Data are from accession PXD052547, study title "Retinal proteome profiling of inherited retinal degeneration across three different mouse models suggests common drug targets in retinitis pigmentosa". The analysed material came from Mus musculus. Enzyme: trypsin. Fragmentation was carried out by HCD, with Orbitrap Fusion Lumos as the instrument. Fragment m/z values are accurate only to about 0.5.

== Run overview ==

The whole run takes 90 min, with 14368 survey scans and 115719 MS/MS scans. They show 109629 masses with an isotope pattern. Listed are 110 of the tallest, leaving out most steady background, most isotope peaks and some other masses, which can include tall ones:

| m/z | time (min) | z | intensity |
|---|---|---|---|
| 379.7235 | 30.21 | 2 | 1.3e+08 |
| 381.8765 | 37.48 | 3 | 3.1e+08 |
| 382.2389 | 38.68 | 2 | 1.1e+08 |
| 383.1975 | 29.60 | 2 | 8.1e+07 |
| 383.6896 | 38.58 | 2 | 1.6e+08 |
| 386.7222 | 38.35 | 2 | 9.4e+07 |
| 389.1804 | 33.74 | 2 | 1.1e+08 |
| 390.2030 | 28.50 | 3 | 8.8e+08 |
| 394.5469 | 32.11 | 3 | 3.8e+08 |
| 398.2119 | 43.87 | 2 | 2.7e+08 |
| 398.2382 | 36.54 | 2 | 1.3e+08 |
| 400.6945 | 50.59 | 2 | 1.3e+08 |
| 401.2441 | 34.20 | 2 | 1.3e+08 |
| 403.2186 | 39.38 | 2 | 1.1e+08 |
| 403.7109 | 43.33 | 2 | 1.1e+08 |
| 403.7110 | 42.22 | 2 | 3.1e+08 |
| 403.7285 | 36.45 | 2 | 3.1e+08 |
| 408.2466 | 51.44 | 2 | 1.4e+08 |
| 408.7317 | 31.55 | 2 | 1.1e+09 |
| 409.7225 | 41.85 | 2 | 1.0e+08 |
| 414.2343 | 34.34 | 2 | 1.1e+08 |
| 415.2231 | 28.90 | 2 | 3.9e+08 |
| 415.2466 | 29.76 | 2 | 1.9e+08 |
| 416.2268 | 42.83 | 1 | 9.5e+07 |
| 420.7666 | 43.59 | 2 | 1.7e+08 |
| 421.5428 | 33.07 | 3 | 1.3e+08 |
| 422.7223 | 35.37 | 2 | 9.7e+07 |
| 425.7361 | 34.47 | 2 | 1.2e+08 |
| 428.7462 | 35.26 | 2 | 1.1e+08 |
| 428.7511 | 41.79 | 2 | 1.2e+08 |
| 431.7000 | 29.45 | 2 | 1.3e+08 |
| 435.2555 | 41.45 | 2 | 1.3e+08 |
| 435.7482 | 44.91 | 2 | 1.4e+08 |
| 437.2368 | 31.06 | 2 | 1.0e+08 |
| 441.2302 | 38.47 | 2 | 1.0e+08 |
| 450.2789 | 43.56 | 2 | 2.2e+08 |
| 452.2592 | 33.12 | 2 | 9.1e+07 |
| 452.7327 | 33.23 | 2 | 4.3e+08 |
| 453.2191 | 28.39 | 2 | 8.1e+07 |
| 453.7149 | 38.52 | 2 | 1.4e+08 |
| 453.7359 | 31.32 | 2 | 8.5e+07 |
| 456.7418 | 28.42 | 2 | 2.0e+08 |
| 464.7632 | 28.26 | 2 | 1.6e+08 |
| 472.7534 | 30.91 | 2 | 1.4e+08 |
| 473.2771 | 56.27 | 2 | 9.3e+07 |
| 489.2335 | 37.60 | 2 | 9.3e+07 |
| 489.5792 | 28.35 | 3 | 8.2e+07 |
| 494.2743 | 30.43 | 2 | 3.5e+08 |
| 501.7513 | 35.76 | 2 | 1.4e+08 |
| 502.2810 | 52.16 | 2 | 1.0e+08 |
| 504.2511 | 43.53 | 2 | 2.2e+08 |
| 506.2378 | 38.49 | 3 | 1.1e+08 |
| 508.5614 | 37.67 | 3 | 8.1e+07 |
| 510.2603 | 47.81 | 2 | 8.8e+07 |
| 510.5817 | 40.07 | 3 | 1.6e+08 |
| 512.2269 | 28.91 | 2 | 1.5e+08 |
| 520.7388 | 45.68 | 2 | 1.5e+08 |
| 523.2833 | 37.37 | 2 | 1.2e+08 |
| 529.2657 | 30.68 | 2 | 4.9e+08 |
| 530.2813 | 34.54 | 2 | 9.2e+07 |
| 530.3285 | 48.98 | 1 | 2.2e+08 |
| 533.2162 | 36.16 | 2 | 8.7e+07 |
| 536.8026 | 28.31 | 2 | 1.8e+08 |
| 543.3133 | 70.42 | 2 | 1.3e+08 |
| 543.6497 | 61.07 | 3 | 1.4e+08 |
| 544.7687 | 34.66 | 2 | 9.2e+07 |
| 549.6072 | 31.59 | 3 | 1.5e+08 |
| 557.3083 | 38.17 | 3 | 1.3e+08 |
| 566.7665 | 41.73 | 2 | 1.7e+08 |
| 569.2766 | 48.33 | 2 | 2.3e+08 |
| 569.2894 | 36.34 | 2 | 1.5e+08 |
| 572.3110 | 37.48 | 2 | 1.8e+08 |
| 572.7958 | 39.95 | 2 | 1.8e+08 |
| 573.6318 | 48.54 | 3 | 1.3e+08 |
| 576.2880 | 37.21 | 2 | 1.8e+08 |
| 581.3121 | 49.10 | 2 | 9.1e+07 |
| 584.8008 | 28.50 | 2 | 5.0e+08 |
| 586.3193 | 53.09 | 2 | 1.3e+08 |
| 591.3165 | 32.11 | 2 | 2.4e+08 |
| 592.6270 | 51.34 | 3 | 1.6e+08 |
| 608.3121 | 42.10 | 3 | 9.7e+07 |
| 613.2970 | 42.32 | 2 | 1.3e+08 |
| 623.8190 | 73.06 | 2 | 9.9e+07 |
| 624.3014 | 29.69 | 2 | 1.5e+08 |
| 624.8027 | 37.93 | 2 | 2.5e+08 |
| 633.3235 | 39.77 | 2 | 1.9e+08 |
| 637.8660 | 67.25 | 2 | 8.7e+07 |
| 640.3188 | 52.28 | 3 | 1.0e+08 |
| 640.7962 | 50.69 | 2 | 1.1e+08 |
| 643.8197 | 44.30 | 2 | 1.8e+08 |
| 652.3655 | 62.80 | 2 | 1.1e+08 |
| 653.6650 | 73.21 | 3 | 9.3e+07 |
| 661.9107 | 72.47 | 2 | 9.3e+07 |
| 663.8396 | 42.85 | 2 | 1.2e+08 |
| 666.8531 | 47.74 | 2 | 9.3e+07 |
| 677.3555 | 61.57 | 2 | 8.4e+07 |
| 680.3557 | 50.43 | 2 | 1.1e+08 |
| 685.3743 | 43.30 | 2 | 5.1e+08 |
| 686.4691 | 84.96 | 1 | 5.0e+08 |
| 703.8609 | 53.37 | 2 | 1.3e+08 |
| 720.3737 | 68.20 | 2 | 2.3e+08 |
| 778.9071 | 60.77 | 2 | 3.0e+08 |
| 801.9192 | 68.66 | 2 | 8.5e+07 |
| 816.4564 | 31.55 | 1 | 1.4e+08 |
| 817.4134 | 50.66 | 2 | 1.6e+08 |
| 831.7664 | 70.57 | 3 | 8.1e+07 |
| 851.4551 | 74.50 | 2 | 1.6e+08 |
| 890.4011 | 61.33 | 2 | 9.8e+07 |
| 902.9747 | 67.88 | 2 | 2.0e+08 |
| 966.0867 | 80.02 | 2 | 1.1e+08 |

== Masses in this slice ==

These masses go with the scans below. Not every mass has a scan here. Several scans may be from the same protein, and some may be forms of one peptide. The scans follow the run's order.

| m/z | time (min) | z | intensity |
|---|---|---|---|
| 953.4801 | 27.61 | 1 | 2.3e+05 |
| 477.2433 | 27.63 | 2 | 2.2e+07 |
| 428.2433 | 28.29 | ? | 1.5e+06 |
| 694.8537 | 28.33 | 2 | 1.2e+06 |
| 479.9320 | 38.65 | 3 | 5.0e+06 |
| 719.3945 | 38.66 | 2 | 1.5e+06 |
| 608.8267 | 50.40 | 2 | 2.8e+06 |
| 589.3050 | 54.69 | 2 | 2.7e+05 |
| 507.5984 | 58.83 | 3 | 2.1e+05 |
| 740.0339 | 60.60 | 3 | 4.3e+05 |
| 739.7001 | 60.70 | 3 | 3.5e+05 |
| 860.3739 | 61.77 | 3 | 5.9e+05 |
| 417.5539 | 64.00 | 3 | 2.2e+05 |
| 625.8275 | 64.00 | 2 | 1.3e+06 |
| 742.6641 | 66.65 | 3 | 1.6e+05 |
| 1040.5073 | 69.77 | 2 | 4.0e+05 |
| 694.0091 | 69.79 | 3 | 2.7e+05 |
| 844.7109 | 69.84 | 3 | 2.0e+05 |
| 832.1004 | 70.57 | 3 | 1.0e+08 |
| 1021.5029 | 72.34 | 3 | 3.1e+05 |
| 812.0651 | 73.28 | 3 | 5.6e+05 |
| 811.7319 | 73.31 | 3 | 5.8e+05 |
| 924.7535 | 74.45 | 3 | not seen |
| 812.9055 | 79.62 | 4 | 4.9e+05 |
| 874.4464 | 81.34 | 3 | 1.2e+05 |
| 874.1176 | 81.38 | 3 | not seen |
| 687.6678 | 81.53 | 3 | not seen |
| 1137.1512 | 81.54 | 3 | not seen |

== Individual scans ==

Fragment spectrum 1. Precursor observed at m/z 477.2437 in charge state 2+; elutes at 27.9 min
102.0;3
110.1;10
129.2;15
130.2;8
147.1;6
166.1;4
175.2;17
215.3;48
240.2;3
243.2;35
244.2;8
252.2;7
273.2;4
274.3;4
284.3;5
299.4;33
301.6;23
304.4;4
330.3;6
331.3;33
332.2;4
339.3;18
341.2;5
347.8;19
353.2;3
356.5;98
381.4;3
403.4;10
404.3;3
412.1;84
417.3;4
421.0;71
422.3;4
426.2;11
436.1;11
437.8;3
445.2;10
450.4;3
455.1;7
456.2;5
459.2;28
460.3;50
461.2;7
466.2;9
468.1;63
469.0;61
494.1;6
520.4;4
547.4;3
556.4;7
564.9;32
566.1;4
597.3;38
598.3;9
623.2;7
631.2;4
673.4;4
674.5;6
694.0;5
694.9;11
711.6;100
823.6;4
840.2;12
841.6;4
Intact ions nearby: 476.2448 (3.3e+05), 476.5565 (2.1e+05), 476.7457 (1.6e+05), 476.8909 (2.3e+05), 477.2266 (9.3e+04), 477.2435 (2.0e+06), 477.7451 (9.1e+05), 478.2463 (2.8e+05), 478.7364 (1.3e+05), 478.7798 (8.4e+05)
Ion assignments: 175.2 (y_1 +R); 331.3 (y_3 +GV); 460.3 (y_4 +E); 597.3 (y_5 +H); 299.4 (y_5++); 711.6 (y_6 +N); 356.5 (y_6++); 840.2 (y_7 +E); 421.0 (y_7++); 243.2 (b_2 +IE); 623.2 (b_5 +NHE); 339.3 (b_3-H2O); 215.3 (a_2); 466.2 (a_4); 468.1 (parent-H2O++); 110.1 (H immonium); 461.2 (y_4 iso1); 598.3 (y_5 iso1)
Call: IENHEGVR
Match probability: 0.99

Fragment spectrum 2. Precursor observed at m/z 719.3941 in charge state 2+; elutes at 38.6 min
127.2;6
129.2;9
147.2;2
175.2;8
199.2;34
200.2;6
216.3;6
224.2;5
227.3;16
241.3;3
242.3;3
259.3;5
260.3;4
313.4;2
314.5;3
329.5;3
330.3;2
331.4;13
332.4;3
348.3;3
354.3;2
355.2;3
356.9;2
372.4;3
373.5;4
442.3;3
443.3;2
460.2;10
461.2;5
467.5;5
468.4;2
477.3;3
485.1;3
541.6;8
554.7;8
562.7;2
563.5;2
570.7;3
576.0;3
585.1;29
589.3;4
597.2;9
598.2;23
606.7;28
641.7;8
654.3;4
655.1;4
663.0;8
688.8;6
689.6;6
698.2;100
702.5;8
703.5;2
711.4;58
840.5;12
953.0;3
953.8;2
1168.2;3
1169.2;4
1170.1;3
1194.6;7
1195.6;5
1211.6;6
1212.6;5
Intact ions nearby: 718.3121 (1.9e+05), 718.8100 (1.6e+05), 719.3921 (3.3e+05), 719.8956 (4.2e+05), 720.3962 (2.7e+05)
Against scan 1, this peptide measures about 484.30 Da heavier. Shared peaks include that scan's y_1, y_3, y_4, y_5, y_6 and y_7. Shifted by that mass, divided by the ion's charge: scan 1's y_7++ to 663.0 (y_11++ here).
Ion assignments: 175.2 (y_1 +R); 331.4 (y_3 +GV); 460.2 (y_4 +E); 597.2 (y_5 +H); 711.4 (y_6 +N); 840.5 (y_7 +E); 477.3 (y_8++ +I); 1211.6 (y_10 +SK[Carbamyl]); 606.7 (y_10++); 663.0 (y_11++ +I); 227.3 (b_2 +II); 598.2 (b_5 +SK[Carbamyl]I); 442.3 (y_4-H2O); 1194.6 (y_10-NH3); 199.2 (a_2); 1195.6 (y_10-NH3 iso1); 1212.6 (y_10 iso1)
Call: IISK[Carbamyl]IENHEGVR
Match probability: 0.90

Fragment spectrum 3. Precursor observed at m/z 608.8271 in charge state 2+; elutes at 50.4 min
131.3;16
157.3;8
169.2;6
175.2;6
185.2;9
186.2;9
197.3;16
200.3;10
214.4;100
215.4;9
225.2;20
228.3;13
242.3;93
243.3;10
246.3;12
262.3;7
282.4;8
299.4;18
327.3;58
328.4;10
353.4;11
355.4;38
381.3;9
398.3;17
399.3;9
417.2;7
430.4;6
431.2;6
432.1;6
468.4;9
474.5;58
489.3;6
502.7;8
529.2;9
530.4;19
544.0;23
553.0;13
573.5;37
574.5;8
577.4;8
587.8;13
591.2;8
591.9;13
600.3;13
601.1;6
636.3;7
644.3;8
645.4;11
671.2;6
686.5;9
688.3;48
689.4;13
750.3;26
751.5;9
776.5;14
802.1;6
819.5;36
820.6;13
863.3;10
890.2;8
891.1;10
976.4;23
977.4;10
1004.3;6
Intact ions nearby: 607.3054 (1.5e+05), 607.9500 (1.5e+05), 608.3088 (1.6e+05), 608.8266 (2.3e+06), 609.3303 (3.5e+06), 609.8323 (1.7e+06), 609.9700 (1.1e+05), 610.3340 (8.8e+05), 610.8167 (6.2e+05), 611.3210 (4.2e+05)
Ion assignments: 175.2 (y_1 +R); 246.3 (y_2 +A); 417.2 (y_3 +K[Carbamyl]); 474.5 (y_4 +G); 573.5 (y_5 +V); 688.3 (y_6 +D); 819.5 (y_7 +M); 214.4 (b_2 +VN); 327.3 (b_3 +L); 398.3 (b_4 +A); 529.2 (b_5 +M); 644.3 (b_6 +D); 157.3 (y_1-H2O); 228.3 (y_2-H2O); 197.3 (b_2-NH3); 381.3 (b_4-NH3); 299.4 (a_3); 574.5 (y_5 iso1); 689.4 (y_6 iso1); 820.6 (y_7 iso1)
Call: VNLAMDVGK[Carbamyl]AR
Match probability: 0.90

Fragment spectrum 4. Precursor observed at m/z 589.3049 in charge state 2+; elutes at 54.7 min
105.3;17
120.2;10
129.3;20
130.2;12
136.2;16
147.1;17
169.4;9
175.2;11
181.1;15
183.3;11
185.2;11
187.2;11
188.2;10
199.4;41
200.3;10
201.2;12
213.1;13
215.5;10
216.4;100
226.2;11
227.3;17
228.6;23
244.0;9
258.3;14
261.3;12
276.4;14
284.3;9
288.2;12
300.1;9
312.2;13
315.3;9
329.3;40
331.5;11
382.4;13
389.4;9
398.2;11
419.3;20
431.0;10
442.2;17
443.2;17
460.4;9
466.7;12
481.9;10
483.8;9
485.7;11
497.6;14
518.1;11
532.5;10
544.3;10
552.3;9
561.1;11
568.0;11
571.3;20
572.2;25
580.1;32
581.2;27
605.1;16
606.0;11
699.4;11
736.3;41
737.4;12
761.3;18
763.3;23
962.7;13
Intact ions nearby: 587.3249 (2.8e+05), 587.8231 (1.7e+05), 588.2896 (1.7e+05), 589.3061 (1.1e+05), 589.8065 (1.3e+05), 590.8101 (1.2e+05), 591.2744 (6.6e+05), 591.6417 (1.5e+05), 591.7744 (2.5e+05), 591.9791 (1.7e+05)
Ion assignments: 147.1 (y_1 +K); 261.3 (y_2 +N); 419.3 (y_4 +SA); 736.3 (y_6 +MW); 962.7 (y_8 +IL); 481.9 (y_8++); 216.4 (b_2 +SQ); 329.3 (b_3 +I); 442.2 (b_4 +L); 312.2 (b_3-NH3); 580.1 (parent-H2O++); 737.4 (y_6 iso1)
Call: SQILMWSANK
Match probability: 0.99

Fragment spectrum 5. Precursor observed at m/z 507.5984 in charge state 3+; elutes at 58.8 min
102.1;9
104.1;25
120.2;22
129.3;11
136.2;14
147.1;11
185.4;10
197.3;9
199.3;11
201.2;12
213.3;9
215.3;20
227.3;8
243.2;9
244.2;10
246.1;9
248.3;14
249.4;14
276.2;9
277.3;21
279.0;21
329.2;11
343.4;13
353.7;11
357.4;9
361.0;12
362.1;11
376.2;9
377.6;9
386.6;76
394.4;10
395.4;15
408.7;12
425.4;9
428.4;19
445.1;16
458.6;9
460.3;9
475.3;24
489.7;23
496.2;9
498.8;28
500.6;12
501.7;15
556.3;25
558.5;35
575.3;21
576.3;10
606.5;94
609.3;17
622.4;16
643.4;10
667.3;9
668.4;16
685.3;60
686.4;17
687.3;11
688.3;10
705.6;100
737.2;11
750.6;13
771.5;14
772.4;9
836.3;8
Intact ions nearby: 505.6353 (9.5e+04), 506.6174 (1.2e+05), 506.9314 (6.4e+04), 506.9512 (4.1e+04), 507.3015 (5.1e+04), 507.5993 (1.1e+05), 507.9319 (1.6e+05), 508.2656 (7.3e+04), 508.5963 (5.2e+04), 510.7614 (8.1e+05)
Ion assignments: 147.1 (y_1 +K); 248.3 (y_2 +T); 475.3 (y_4 +NL); 606.5 (y_5 +M); 705.6 (y_6 +V); 244.2 (b_2 +KD); 357.4 (b_3 +I); 428.4 (b_4 +A); 556.3 (b_5 +Q); 685.3 (b_6 +E); 408.7 (b_7++ +M); 458.6 (b_8++ +V); 104.1 (M immonium); 686.4 (b_6 iso1)
Call: KDIAQEMVMNLTK
Match probability: 0.99

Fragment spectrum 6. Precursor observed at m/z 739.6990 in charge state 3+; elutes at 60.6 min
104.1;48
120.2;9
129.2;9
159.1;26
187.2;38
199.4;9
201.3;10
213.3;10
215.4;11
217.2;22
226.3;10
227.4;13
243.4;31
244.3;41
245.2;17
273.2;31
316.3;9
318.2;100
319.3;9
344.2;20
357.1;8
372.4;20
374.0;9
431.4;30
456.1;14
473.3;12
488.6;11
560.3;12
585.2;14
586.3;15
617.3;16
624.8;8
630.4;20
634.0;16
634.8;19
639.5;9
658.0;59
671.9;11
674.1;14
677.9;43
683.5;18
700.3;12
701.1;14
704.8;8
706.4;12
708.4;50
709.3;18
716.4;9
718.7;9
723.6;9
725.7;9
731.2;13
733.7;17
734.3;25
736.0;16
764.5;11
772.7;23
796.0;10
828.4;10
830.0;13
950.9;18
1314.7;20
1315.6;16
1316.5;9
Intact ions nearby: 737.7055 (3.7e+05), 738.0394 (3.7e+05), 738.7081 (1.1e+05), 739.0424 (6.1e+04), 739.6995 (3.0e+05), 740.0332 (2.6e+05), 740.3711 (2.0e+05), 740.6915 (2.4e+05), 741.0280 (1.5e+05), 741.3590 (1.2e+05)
Ion assignments: 244.3 (y_2 +PK); 372.4 (y_3 +K); 488.6 (y_8++); 1314.7 (y_11 +PEL); 658.0 (y_11++); 708.4 (y_12++ +T); 772.7 (y_13++ +Q); 950.9 (y_16++ +LEN); 677.9 (y_17+++ +M); 187.2 (b_2 +DA); 318.2 (b_3 +M); 431.4 (b_4 +L); 560.3 (b_5 +E); 226.3 (y_2-H2O); 683.5 (y_6-NH3); 104.1 (M immonium); 120.2 (F immonium); 1315.6 (y_11 iso1)
Call: DAMLENQTPELFQDVNKPK
Match probability: 0.99

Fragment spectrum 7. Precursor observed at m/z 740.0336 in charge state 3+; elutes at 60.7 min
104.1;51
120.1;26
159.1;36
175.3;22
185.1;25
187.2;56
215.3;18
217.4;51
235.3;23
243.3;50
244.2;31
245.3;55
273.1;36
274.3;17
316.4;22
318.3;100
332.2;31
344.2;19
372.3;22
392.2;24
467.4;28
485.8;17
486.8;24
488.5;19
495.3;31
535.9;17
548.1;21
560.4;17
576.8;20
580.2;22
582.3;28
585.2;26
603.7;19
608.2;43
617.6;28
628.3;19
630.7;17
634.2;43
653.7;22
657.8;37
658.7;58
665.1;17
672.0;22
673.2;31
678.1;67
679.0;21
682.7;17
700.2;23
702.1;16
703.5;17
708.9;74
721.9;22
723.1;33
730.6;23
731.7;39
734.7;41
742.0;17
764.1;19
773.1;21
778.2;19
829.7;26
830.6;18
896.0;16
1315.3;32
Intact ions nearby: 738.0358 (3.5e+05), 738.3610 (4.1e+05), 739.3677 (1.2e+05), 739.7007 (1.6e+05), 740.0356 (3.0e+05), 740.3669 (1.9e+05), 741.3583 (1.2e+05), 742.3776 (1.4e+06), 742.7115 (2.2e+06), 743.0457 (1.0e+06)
Ion assignments: 372.3 (y_3 +KPK); 585.2 (y_5 +VN); 488.5 (y_8++ +FQD); 657.8 (y_11++ +PEL); 829.7 (y_14++ +NQT); 634.2 (y_16+++ +LE); 678.1 (y_17+++ +M); 187.2 (b_2 +DA); 318.3 (b_3 +M); 560.4 (b_5 +LE); 535.9 (y_9-H2O++); 159.1 (a_2); 104.1 (M immonium); 120.1 (F immonium)
Call: DAMLENQTPELFQDVNKPK via the M+1 peak
Match probability: 0.80
Close rivals: DAMLENQTPELFQ[Deamidated]DVNKPK - 0.05; something else - 0.15
The 1 Da shift has two readings: isotope or deamidation.

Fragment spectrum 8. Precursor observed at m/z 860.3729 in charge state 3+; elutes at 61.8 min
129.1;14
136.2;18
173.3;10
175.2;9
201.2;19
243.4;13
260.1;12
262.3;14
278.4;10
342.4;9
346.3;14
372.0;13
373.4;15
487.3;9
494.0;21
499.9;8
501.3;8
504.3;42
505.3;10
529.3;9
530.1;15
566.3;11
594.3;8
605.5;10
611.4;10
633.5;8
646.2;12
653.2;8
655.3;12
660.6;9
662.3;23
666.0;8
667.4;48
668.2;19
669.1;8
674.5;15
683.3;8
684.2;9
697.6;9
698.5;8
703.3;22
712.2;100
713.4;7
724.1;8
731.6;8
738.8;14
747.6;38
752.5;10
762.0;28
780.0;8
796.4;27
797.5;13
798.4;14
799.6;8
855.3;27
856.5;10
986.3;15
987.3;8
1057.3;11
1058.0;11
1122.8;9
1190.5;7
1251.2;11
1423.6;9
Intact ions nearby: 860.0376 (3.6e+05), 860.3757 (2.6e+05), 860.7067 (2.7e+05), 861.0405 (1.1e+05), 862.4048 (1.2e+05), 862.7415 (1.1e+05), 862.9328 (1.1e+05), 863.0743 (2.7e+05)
Ion assignments: 262.3 (y_2 +DK); 504.3 (y_4 +NQ); 667.4 (y_5 +Y); 798.4 (y_6 +M); 855.3 (y_7 +G); 494.0 (y_8++ +M); 529.3 (y_9++ +A); 201.2 (b_2 +VT); 594.3 (b_5 +YMV); 683.3 (b_12++); 712.2 (b_13++ +G); 129.1 (y_1-H2O); 487.3 (y_4-NH3); 346.3 (b_3-H2O); 674.5 (b_12-H2O++); 752.5 (b_14-H2O++); 566.3 (a_5); 655.3 (b_11++ or y_13-H2O++); 136.2 (Y immonium); 505.3 (y_4 iso1); 668.2 (y_5 iso1); 799.6 (y_6 iso1); 856.5 (y_7 iso1)
Call: VTYMVHDFEEGGGVAMGMYNQDK via the M+1 peak
Match probability: 0.65
Close rivals: something else - 0.35

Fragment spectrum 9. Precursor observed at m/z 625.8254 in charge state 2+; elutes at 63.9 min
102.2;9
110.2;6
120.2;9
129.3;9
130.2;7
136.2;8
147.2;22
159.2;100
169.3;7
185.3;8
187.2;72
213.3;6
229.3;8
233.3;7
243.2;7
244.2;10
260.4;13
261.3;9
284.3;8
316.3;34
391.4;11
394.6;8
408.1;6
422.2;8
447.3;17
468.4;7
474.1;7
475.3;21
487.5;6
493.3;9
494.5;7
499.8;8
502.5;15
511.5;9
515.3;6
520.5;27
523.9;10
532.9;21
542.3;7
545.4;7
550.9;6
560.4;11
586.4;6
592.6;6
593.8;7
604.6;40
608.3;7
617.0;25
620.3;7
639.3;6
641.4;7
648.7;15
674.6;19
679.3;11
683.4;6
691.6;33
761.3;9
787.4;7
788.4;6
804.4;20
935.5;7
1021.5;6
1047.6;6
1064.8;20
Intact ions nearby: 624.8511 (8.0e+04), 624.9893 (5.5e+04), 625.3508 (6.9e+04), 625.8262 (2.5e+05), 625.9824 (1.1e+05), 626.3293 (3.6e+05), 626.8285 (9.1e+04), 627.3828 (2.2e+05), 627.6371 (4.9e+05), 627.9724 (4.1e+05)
Ion assignments: 147.2 (y_1 +K); 260.4 (y_2 +I); 391.4 (y_3 +M); 520.5 (y_4 +E); 691.6 (y_5 +K[Carbamyl]); 468.4 (y_7++ +ML); 1064.8 (y_8 +E); 532.9 (y_8++); 187.2 (b_2 +SV); 316.3 (b_3 +E); 447.3 (b_4 +M); 560.4 (b_5 +L); 129.3 (y_1-H2O); 243.2 (y_2-NH3); 1047.6 (y_8-NH3); 523.9 (y_8-H2O++); 169.3 (b_2-H2O); 159.2 (a_2); 617.0 (parent-H2O++)
Call: SVEMLK[Carbamyl]EMIK
Match probability: 0.90

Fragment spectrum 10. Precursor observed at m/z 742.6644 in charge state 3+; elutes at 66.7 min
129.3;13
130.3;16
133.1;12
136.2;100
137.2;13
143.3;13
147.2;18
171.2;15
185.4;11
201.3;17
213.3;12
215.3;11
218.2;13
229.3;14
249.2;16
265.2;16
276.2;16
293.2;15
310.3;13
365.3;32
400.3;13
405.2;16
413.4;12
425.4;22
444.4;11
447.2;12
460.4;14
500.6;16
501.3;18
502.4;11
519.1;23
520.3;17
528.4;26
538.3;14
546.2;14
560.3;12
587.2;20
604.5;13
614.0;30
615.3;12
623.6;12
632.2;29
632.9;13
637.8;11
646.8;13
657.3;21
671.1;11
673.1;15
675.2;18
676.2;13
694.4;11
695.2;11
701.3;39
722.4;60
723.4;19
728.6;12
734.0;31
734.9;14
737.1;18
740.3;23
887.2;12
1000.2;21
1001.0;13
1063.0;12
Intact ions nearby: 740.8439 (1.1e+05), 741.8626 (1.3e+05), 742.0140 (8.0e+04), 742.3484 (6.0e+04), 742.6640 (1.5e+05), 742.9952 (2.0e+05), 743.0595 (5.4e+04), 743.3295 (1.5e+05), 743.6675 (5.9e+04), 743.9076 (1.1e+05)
Ion assignments: 147.2 (y_1 +K); 218.2 (y_2 +A); 365.3 (y_3 +F); 528.4 (y_4 +Y); 614.0 (y_10++); 143.3 (b_2++ +RQ); 400.3 (b_3 +D); 701.3 (b_5 +WD); 887.2 (b_7 +GE); 444.4 (b_7++); 646.8 (b_10++ +LYE); 740.3 (b_6-H2O); 136.2 (Y immonium)
Call: RQDWDGELYEN[Deamidated]GSFYFAK
Match probability: 0.90

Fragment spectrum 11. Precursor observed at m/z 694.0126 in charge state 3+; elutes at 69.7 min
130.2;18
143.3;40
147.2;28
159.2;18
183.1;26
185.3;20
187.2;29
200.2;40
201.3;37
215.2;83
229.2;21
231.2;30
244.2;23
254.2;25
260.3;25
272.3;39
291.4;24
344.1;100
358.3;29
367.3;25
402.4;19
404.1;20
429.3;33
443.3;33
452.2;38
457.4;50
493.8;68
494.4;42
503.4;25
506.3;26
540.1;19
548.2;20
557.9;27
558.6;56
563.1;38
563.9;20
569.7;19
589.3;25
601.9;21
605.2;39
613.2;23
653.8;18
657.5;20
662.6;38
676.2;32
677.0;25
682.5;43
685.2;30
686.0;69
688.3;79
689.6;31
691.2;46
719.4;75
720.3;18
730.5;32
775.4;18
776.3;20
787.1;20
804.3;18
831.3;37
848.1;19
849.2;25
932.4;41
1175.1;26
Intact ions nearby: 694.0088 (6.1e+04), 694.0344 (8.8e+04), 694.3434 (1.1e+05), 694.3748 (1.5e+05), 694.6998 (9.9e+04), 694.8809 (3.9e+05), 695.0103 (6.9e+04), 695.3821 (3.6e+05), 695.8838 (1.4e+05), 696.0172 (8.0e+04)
Ion assignments: 147.2 (y_1 +K); 291.4 (y_3 +GS); 404.1 (y_4 +L); 548.2 (y_6 +GS); 605.2 (y_7 +G); 719.4 (y_8 +N); 589.3 (y_12++); 358.3 (b_3 +EK[Carbamyl]G); 429.3 (b_4 +A); 215.2 (b_4++); 691.2 (b_6 +DF); 804.3 (b_7 +L); 452.2 (b_8++ +V); 688.3 (parent-H2O+++); 720.3 (y_8 iso1)
Call: EK[Carbamyl]GADFLVTEVENGGSLGSK
Match probability: 0.85
Close rivals: something else - 0.15

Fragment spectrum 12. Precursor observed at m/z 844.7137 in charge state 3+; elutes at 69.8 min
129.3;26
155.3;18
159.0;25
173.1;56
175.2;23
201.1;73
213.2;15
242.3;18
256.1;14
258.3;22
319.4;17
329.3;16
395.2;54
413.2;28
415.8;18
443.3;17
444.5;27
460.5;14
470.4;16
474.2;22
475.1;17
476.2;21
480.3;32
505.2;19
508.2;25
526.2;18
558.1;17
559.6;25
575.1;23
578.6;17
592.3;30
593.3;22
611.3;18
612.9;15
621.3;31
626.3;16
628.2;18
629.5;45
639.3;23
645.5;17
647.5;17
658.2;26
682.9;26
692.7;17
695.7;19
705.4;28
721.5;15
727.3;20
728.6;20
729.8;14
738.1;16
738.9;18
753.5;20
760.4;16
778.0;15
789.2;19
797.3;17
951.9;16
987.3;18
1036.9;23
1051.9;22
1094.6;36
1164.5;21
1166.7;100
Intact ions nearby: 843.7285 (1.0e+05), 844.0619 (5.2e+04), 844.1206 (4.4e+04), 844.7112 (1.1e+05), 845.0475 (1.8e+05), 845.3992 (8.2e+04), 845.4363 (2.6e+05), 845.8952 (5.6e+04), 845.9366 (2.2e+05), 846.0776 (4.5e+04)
Ion assignments: none
Call: unassigned

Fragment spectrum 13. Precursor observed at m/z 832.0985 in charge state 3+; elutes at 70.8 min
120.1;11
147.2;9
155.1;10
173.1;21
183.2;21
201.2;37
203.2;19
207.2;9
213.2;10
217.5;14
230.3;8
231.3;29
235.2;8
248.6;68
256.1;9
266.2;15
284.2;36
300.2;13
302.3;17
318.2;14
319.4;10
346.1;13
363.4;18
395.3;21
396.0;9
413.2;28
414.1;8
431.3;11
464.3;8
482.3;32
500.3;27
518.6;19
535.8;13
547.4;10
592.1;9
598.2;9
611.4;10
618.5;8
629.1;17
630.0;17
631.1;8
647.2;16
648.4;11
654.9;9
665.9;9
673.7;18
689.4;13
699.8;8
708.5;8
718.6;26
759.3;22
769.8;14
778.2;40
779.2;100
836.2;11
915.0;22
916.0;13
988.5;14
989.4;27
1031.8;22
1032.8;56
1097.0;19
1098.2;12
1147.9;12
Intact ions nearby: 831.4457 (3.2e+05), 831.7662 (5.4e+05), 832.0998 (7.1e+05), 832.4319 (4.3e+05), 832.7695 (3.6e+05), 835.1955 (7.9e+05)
Ion assignments: 248.6 (y_2 +TK); 363.4 (y_3 +D); 547.4 (y_5 +AL); 535.8 (y_10++); 673.7 (y_12++ +LY); 778.2 (y_14++ +PI); 836.2 (y_15++ +D); 1097.0 (y_20++); 201.2 (b_2 +EA); 302.3 (b_3 +T); 431.3 (b_4 +E); 718.6 (b_7-H2O); 708.5 (a_7); 518.6 (b_5 or b_10++)
Call: EATESFASDPILYRPVAVALDTK via the M+1 peak
Match probability: 0.75
Close rivals: something else - 0.25

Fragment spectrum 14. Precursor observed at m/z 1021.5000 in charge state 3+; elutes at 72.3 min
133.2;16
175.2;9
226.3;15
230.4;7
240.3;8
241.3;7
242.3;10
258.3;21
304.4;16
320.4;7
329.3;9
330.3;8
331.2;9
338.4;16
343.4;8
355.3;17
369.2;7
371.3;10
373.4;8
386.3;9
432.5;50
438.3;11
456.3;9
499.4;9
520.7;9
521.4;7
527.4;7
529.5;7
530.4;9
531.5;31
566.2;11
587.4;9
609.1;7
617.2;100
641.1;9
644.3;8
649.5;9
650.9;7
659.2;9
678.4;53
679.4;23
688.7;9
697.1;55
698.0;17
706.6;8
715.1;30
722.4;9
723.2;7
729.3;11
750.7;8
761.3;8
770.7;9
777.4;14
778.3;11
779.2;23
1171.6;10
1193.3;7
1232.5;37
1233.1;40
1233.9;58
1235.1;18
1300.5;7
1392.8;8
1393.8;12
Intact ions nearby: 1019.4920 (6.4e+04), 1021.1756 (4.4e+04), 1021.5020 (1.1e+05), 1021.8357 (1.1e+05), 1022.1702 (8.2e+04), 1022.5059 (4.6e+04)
Ion assignments: 175.2 (y_1 +R); 304.4 (y_2 +E); 432.5 (y_3 +Q); 531.5 (y_4 +V); 678.4 (y_5 +F); 777.4 (y_6 +V); 1233.1 (y_10); 617.2 (y_10++); 1392.8 (y_11 +C[Carbamidomethyl]); 697.1 (y_11++); 338.4 (b_3 +LSH); 226.3 (b_4++ +L); 566.2 (b_5 +D); 729.3 (b_6 +Y); 1171.6 (b_10); 650.9 (b_11++ +Q[Deamidated]); 1193.3 (b_21++); 320.4 (b_3-H2O); 770.7 (b_14-H2O++); 679.4 (y_5 iso1)
Call: LSHLDYDITLQ[Deamidated]EAGLC[Carbamidomethyl]PQETVFVQER
Match probability: 0.55
Close rivals: LSHLDYDITLQEAGLC[Carbamidomethyl]PQETVFVQER via the M+1 peak - 0.30; LSHLDYDITLQEAGLC[Carbamidomethyl]PQ[Deamidated]ETVFVQER - 0.05

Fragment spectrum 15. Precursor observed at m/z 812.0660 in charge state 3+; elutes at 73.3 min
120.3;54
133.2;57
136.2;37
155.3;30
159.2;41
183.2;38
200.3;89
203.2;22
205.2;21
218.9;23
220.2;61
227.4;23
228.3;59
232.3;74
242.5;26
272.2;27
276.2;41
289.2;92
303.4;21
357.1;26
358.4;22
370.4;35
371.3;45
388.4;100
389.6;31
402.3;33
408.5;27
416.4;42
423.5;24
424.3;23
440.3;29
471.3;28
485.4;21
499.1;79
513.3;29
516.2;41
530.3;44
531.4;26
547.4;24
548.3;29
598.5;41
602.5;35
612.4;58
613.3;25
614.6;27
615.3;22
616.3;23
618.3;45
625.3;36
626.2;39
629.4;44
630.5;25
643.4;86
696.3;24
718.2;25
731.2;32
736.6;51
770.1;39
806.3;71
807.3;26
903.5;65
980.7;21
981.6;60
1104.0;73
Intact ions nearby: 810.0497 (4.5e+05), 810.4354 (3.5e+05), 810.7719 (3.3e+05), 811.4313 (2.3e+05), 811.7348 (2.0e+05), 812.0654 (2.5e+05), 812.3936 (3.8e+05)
Ion assignments: 232.3 (y_2 +GR); 547.4 (y_5 +SID); 618.3 (y_6 +A); 357.1 (y_10+++); 616.3 (y_11++ +Y); 696.3 (y_12++ +C[Carbamidomethyl]); 770.1 (y_13++ +F); 903.5 (y_16++ +PGL); 1104.0 (y_19++ +C[Carbamidomethyl]QL); 736.6 (y_19+++); 228.3 (b_2 +QV); 388.4 (b_3 +C[Carbamidomethyl]); 516.2 (b_4 +Q); 629.4 (b_5 +L); 602.5 (b_10++); 200.3 (a_2); 806.3 (parent-H2O+++); 120.3 (F immonium); 136.2 (Y immonium); 389.6 (b_3 iso1)
Call: QVC[Carbamidomethyl]QLPGLFC[Carbamidomethyl]YAQ[Deamidated]HIASIDGR
Match probability: 0.80
Close rivals: QVC[Carbamidomethyl]QLPGLFC[Carbamidomethyl]YAQHIASIDGR via the M+1 peak - 0.05; something else - 0.15
The 1 Da shift has two readings: isotope or deamidation.

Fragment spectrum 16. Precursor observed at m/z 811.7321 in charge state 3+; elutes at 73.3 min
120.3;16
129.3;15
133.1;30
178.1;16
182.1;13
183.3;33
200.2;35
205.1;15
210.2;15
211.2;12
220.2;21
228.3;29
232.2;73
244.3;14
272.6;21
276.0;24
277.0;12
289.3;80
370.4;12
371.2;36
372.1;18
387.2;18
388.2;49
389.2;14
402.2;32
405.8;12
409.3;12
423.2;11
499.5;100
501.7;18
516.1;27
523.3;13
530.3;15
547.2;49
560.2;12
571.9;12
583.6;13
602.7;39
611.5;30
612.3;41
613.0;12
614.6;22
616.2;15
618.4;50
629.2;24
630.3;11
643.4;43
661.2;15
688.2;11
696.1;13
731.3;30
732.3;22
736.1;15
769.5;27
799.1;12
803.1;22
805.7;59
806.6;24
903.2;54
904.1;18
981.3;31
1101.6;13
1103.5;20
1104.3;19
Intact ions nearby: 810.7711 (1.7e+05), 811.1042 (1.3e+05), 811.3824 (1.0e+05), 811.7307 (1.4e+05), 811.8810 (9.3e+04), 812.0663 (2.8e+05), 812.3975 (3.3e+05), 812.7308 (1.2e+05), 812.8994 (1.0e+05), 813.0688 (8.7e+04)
Ion assignments: 232.2 (y_2 +GR); 547.2 (y_5 +SID); 618.4 (y_6 +A); 731.3 (y_7 +I); 616.2 (y_11++); 696.1 (y_12++ +C[Carbamidomethyl]); 769.5 (y_13++ +F); 903.2 (y_16++ +PGL); 1103.5 (y_19++ +C[Carbamidomethyl]QL); 736.1 (y_19+++); 228.3 (b_2 +QV); 388.2 (b_3 +C[Carbamidomethyl]); 516.1 (b_4 +Q); 629.2 (b_5 +L); 1101.6 (b_19++); 530.3 (y_5-NH3); 210.2 (b_2-H2O); 612.3 (b_5-NH3); 200.2 (a_2); 602.7 (b_10++ or y_16+++); 805.7 (parent-H2O+++); 120.3 (F immonium); 389.2 (b_3 iso1); 630.3 (b_5 iso1)
Call: QVC[Carbamidomethyl]QLPGLFC[Carbamidomethyl]YAQHIASIDGR
Match probability: 0.99

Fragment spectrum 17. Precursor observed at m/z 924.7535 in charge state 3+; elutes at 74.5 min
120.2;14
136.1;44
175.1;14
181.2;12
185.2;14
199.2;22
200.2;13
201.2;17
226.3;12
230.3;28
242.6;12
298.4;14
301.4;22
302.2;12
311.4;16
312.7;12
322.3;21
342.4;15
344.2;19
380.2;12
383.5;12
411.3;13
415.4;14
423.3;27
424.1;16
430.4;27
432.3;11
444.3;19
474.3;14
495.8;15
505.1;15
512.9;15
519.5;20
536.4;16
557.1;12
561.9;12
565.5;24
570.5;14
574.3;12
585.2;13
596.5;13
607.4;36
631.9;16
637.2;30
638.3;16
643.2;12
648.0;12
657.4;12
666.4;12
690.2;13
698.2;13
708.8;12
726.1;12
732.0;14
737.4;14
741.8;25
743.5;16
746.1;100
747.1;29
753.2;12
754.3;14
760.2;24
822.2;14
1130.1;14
Ion assignments: 175.1 (y_1 +R); 322.3 (y_2 +F); 423.3 (y_3 +T); 536.4 (y_4 +L); 383.5 (y_6++ +QT); 565.5 (y_9++ +FC[Carbamidomethyl]G); 746.1 (y_12++ +PTY); 230.3 (b_2 +ND); 301.4 (b_3 +A); 430.4 (b_4 +E); 760.2 (b_8); 690.2 (b_14++); 822.2 (b_16++ +TY); 743.5 (b_8-NH3); 120.2 (F immonium); 136.1 (Y immonium)
Call: NDAESSGVLYSSAPTYFC[Carbamidomethyl]GQTLTFR via the M+1 peak
Match probability: 0.50
Close rivals: NDAESSGVLYSSAPTYFC[Carbamidomethyl]GQ[Deamidated]TLTFR - 0.25; something else - 0.25
The 1 Da shift has two readings: isotope or deamidation.

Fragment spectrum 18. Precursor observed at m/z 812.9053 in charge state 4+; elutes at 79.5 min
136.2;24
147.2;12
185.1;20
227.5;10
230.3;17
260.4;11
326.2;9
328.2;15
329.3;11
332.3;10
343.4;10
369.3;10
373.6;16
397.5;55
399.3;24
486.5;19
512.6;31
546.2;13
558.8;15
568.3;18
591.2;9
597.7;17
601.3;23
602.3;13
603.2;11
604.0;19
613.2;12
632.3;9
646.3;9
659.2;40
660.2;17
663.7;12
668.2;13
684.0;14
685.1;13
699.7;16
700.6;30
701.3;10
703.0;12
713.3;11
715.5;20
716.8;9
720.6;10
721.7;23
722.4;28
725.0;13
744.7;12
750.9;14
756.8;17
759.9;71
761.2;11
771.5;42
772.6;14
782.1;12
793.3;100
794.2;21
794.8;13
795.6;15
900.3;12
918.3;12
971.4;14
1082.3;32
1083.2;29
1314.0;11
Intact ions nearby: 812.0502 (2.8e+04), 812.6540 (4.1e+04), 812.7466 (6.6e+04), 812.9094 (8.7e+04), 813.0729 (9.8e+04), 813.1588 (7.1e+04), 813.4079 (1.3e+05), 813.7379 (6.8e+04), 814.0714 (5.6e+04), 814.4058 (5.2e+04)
Ion assignments: 147.2 (y_1 +K); 260.4 (y_2 +L); 486.5 (y_4 +LL); 601.3 (y_5 +D); 700.6 (y_6 +V); 771.5 (y_7 +A); 1314.0 (y_12); 715.5 (b_12++); 750.9 (b_13++ +A); 918.3 (b_16++ +DGY); 1082.3 (b_19++ +VDN); 759.9 (b_20+++ +L); 136.2 (Y immonium); 772.6 (y_7 iso1)
Call: FRPGDEHHPEVQADGYVDNLAEAVDLLLK via the M+1 peak
Match probability: 0.85
Close rivals: something else - 0.15

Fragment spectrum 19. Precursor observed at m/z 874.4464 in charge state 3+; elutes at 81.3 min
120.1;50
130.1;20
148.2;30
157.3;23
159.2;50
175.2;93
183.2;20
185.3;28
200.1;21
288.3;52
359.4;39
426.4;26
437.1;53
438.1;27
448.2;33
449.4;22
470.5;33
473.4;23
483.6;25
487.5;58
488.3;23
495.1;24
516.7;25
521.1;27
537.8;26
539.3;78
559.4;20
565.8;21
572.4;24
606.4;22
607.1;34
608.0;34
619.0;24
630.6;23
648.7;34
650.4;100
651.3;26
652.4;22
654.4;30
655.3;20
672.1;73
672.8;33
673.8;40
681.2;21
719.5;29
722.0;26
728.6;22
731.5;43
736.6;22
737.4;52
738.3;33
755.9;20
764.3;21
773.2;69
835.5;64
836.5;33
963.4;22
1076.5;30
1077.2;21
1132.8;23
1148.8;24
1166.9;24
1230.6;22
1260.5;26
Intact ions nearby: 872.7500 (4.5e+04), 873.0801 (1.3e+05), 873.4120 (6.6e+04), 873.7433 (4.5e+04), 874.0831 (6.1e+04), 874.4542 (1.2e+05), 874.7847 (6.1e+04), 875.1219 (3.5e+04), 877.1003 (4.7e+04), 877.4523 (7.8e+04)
Ion assignments: 175.2 (y_1 +R); 288.3 (y_2 +I); 359.4 (y_3 +A); 487.5 (y_4 +Q); 650.4 (y_5 +Y); 835.5 (y_7 +NA); 426.4 (b_5); 654.4 (b_7 +LD); 681.2 (b_14++); 737.4 (b_15++ +L); 773.2 (b_16++ +A); 157.3 (y_1-H2O); 722.0 (y_13-H2O++); 672.1 (b_14-H2O++); 728.6 (b_15-H2O++); 539.3 (b_6 or y_9++); 488.3 (y_4 iso1); 651.3 (y_5 iso1); 836.5 (y_7 iso1)
Call: GPSIALDTAC[Carbamidomethyl]SSSLLALQNAYQAIR via the M+1 peak
Match probability: 0.50
Close rivals: GPSIALDTAC[Carbamidomethyl]SSSLLALQ[Deamidated]NAYQAIR - 0.15; something else - 0.35

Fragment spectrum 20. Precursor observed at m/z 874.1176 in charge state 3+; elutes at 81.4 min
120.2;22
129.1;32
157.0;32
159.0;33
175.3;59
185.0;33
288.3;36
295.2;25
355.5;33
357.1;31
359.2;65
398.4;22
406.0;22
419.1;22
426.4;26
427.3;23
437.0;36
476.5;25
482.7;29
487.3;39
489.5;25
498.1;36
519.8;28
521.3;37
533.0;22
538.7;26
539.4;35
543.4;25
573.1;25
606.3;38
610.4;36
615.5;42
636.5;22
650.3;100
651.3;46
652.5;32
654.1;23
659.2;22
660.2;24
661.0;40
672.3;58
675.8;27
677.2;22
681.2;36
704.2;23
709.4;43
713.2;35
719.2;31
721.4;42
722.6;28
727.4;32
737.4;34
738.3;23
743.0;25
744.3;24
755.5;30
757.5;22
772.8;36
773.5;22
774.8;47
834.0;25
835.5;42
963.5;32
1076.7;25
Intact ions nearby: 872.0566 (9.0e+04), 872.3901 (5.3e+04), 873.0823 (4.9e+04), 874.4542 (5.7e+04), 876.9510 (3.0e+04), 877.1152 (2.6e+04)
Ion assignments: 175.3 (y_1 +R); 288.3 (y_2 +I); 359.2 (y_3 +A); 487.3 (y_4 +Q); 650.3 (y_5 +Y); 721.4 (y_6 +A); 835.5 (y_7 +N); 963.5 (y_8 +Q); 1076.7 (y_9 +L); 774.8 (y_14++); 426.4 (b_5); 539.4 (b_6 +L); 755.5 (b_8 +DT); 681.2 (b_14++); 772.8 (b_16++ +LA); 521.3 (b_6-H2O); 615.5 (b_13-H2O++); 737.4 (b_15++ or b_8-H2O); 651.3 (y_5 iso1)
Call: GPSIALDTAC[Carbamidomethyl]SSSLLALQNAYQAIR
Match probability: 0.99

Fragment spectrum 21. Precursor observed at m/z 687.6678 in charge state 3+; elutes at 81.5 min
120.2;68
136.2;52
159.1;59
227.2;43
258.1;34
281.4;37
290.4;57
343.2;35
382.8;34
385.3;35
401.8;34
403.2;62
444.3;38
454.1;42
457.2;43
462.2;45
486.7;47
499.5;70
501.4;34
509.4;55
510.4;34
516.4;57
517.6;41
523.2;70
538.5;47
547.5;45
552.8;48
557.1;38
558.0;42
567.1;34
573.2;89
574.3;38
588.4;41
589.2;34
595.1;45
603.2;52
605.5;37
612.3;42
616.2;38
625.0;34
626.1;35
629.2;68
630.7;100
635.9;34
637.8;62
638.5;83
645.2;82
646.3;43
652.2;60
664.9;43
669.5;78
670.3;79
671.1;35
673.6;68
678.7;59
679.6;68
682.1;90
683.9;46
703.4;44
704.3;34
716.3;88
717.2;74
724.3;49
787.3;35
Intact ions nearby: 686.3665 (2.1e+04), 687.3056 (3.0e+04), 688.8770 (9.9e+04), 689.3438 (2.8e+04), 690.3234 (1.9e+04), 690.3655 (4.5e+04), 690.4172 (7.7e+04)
Ion assignments: 403.2 (y_3 +LDR); 516.4 (y_4 +L); 645.2 (y_5 +E); 716.3 (y_6 +A); 787.3 (y_7 +A); 509.4 (b_9++); 573.2 (b_10++ +Q); 637.8 (b_11++ +E); 120.2 (F immonium); 159.1 (W immonium)
Call: LGPAC[Carbamidomethyl]FANWQEAAELLDR
Match probability: 0.99

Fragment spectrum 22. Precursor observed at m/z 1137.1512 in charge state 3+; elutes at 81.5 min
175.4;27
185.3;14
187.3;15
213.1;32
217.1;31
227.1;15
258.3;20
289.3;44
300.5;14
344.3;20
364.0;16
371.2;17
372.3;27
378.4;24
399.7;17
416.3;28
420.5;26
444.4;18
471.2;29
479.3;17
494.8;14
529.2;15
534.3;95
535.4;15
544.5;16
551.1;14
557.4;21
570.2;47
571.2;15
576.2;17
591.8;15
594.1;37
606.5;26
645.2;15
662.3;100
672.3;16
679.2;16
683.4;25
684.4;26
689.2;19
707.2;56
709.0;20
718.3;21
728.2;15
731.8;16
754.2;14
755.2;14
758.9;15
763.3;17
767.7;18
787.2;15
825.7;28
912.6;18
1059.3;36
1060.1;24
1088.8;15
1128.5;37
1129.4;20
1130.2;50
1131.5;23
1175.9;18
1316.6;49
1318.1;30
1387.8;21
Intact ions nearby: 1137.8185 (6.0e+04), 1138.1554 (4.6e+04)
Ion assignments: 175.4 (y_1 +R); 289.3 (y_2 +N); 534.3 (y_4 +NM); 662.3 (y_5 +Q); 912.6 (y_7 +SY); 1059.3 (y_8 +F); 1130.2 (y_9 +A); 1316.6 (y_11 +GE); 1387.8 (y_12 +A); 1128.5 (y_20++); 217.1 (b_2 +SE); 364.0 (b_3 +F); 479.3 (b_4 +D); 594.1 (b_5 +D); 707.2 (b_6 +I); 1175.9 (b_22++); 576.2 (b_5-H2O); 689.2 (b_6-H2O); 535.4 (y_4 iso1); 1060.1 (y_8 iso1)
Call: SEFDDIDMSNPNC[Carbamidomethyl]VVIADAGEAFSYQNMNR
Match probability: 0.99

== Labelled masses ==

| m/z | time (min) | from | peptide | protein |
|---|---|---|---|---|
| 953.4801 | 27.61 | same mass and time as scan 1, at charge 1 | IENHEGVR | Pkm |
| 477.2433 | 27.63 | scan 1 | IENHEGVR | Pkm |
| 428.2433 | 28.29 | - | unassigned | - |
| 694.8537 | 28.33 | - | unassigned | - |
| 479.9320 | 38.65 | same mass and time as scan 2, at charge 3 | IISK[Carbamyl]IENHEGVR | Pkm |
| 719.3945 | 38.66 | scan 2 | IISK[Carbamyl]IENHEGVR | Pkm |
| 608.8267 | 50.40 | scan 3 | VNLAMDVGK[Carbamyl]AR | Pkm |
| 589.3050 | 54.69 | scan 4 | SQILMWSANK | Pde6c |
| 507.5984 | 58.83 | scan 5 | KDIAQEMVMNLTK | Pde6c |
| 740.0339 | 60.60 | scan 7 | DAMLENQTPELFQDVNKPK via the M+1 peak (uncertain) | Fasn |
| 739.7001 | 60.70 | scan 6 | DAMLENQTPELFQDVNKPK | Fasn |
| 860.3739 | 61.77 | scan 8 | VTYMVHDFEEGGGVAMGMYNQDK via the M+1 peak (uncertain) | Idh1, if the peptide is right |
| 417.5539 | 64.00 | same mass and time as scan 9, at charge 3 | SVEMLK[Carbamyl]EMIK | Pkm |
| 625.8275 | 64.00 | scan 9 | SVEMLK[Carbamyl]EMIK | Pkm |
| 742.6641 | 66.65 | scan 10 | RQDWDGELYEN[Deamidated]GSFYFAK | Cmas |
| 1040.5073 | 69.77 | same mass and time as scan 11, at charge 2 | EK[Carbamyl]GADFLVTEVENGGSLGSK | Pkm |
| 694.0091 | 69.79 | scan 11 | EK[Carbamyl]GADFLVTEVENGGSLGSK | Pkm |
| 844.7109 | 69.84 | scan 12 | unassigned | - |
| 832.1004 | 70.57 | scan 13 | EATESFASDPILYRPVAVALDTK via the M+1 peak (uncertain) | Pkm, if the peptide is right |
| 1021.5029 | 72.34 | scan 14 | LSHLDYDITLQ[Deamidated]EAGLC[Carbamidomethyl]PQETVFVQER (modification uncertain) | Ubxn7 |
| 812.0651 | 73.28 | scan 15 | QVC[Carbamidomethyl]QLPGLFC[Carbamidomethyl]YAQ[Deamidated]HIASIDGR (uncertain) | Mtch2 |
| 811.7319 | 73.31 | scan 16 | QVC[Carbamidomethyl]QLPGLFC[Carbamidomethyl]YAQHIASIDGR | Mtch2 |
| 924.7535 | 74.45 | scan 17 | NDAESSGVLYSSAPTYFC[Carbamidomethyl]GQTLTFR via the M+1 peak (only a guess) | Crlf3, if the peptide is right |
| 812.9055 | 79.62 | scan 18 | FRPGDEHHPEVQADGYVDNLAEAVDLLLK via the M+1 peak | Lhpp |
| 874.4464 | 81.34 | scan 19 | GPSIALDTAC[Carbamidomethyl]SSSLLALQNAYQAIR via the M+1 peak (only a guess) | Fasn, if the peptide is right |
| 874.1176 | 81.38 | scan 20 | GPSIALDTAC[Carbamidomethyl]SSSLLALQNAYQAIR | Fasn |
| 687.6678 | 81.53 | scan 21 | LGPAC[Carbamidomethyl]FANWQEAAELLDR | Nxnl1 |
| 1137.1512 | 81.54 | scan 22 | SEFDDIDMSNPNC[Carbamidomethyl]VVIADAGEAFSYQNMNR | Lhpp |

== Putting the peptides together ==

- Scans 1, 2, 3, 9 and 11: 5 peptides of Pyruvate kinase PKM (Pkm, P52480). These scans cover residues 57-66, 187-206, 267-278 and 490-500 of its 531 residues. Scan 13 may belong here too.
- Scans 4 and 5: 2 peptides of Cone cGMP-specific 3',5'-cyclic phosphodiesterase subunit alpha' (Pde6c, Q91ZQ1). These scans cover residues 240-249 and 449-461 of its 861 residues.
- Scans 6, 7 and 20: 2 peptides of Fatty acid synthase (Fasn, P19096). These scans cover residues 152-176 and 1970-1988 of its 2504 residues. Scan 19 may belong here too.
- Scans 18 and 22: 2 peptides of Phospholysine phosphohistidine inorganic pyrophosphate phosphatase (Lhpp, Q9D7I5). These scans cover residues 108-137 and 238-266 of its 270 residues.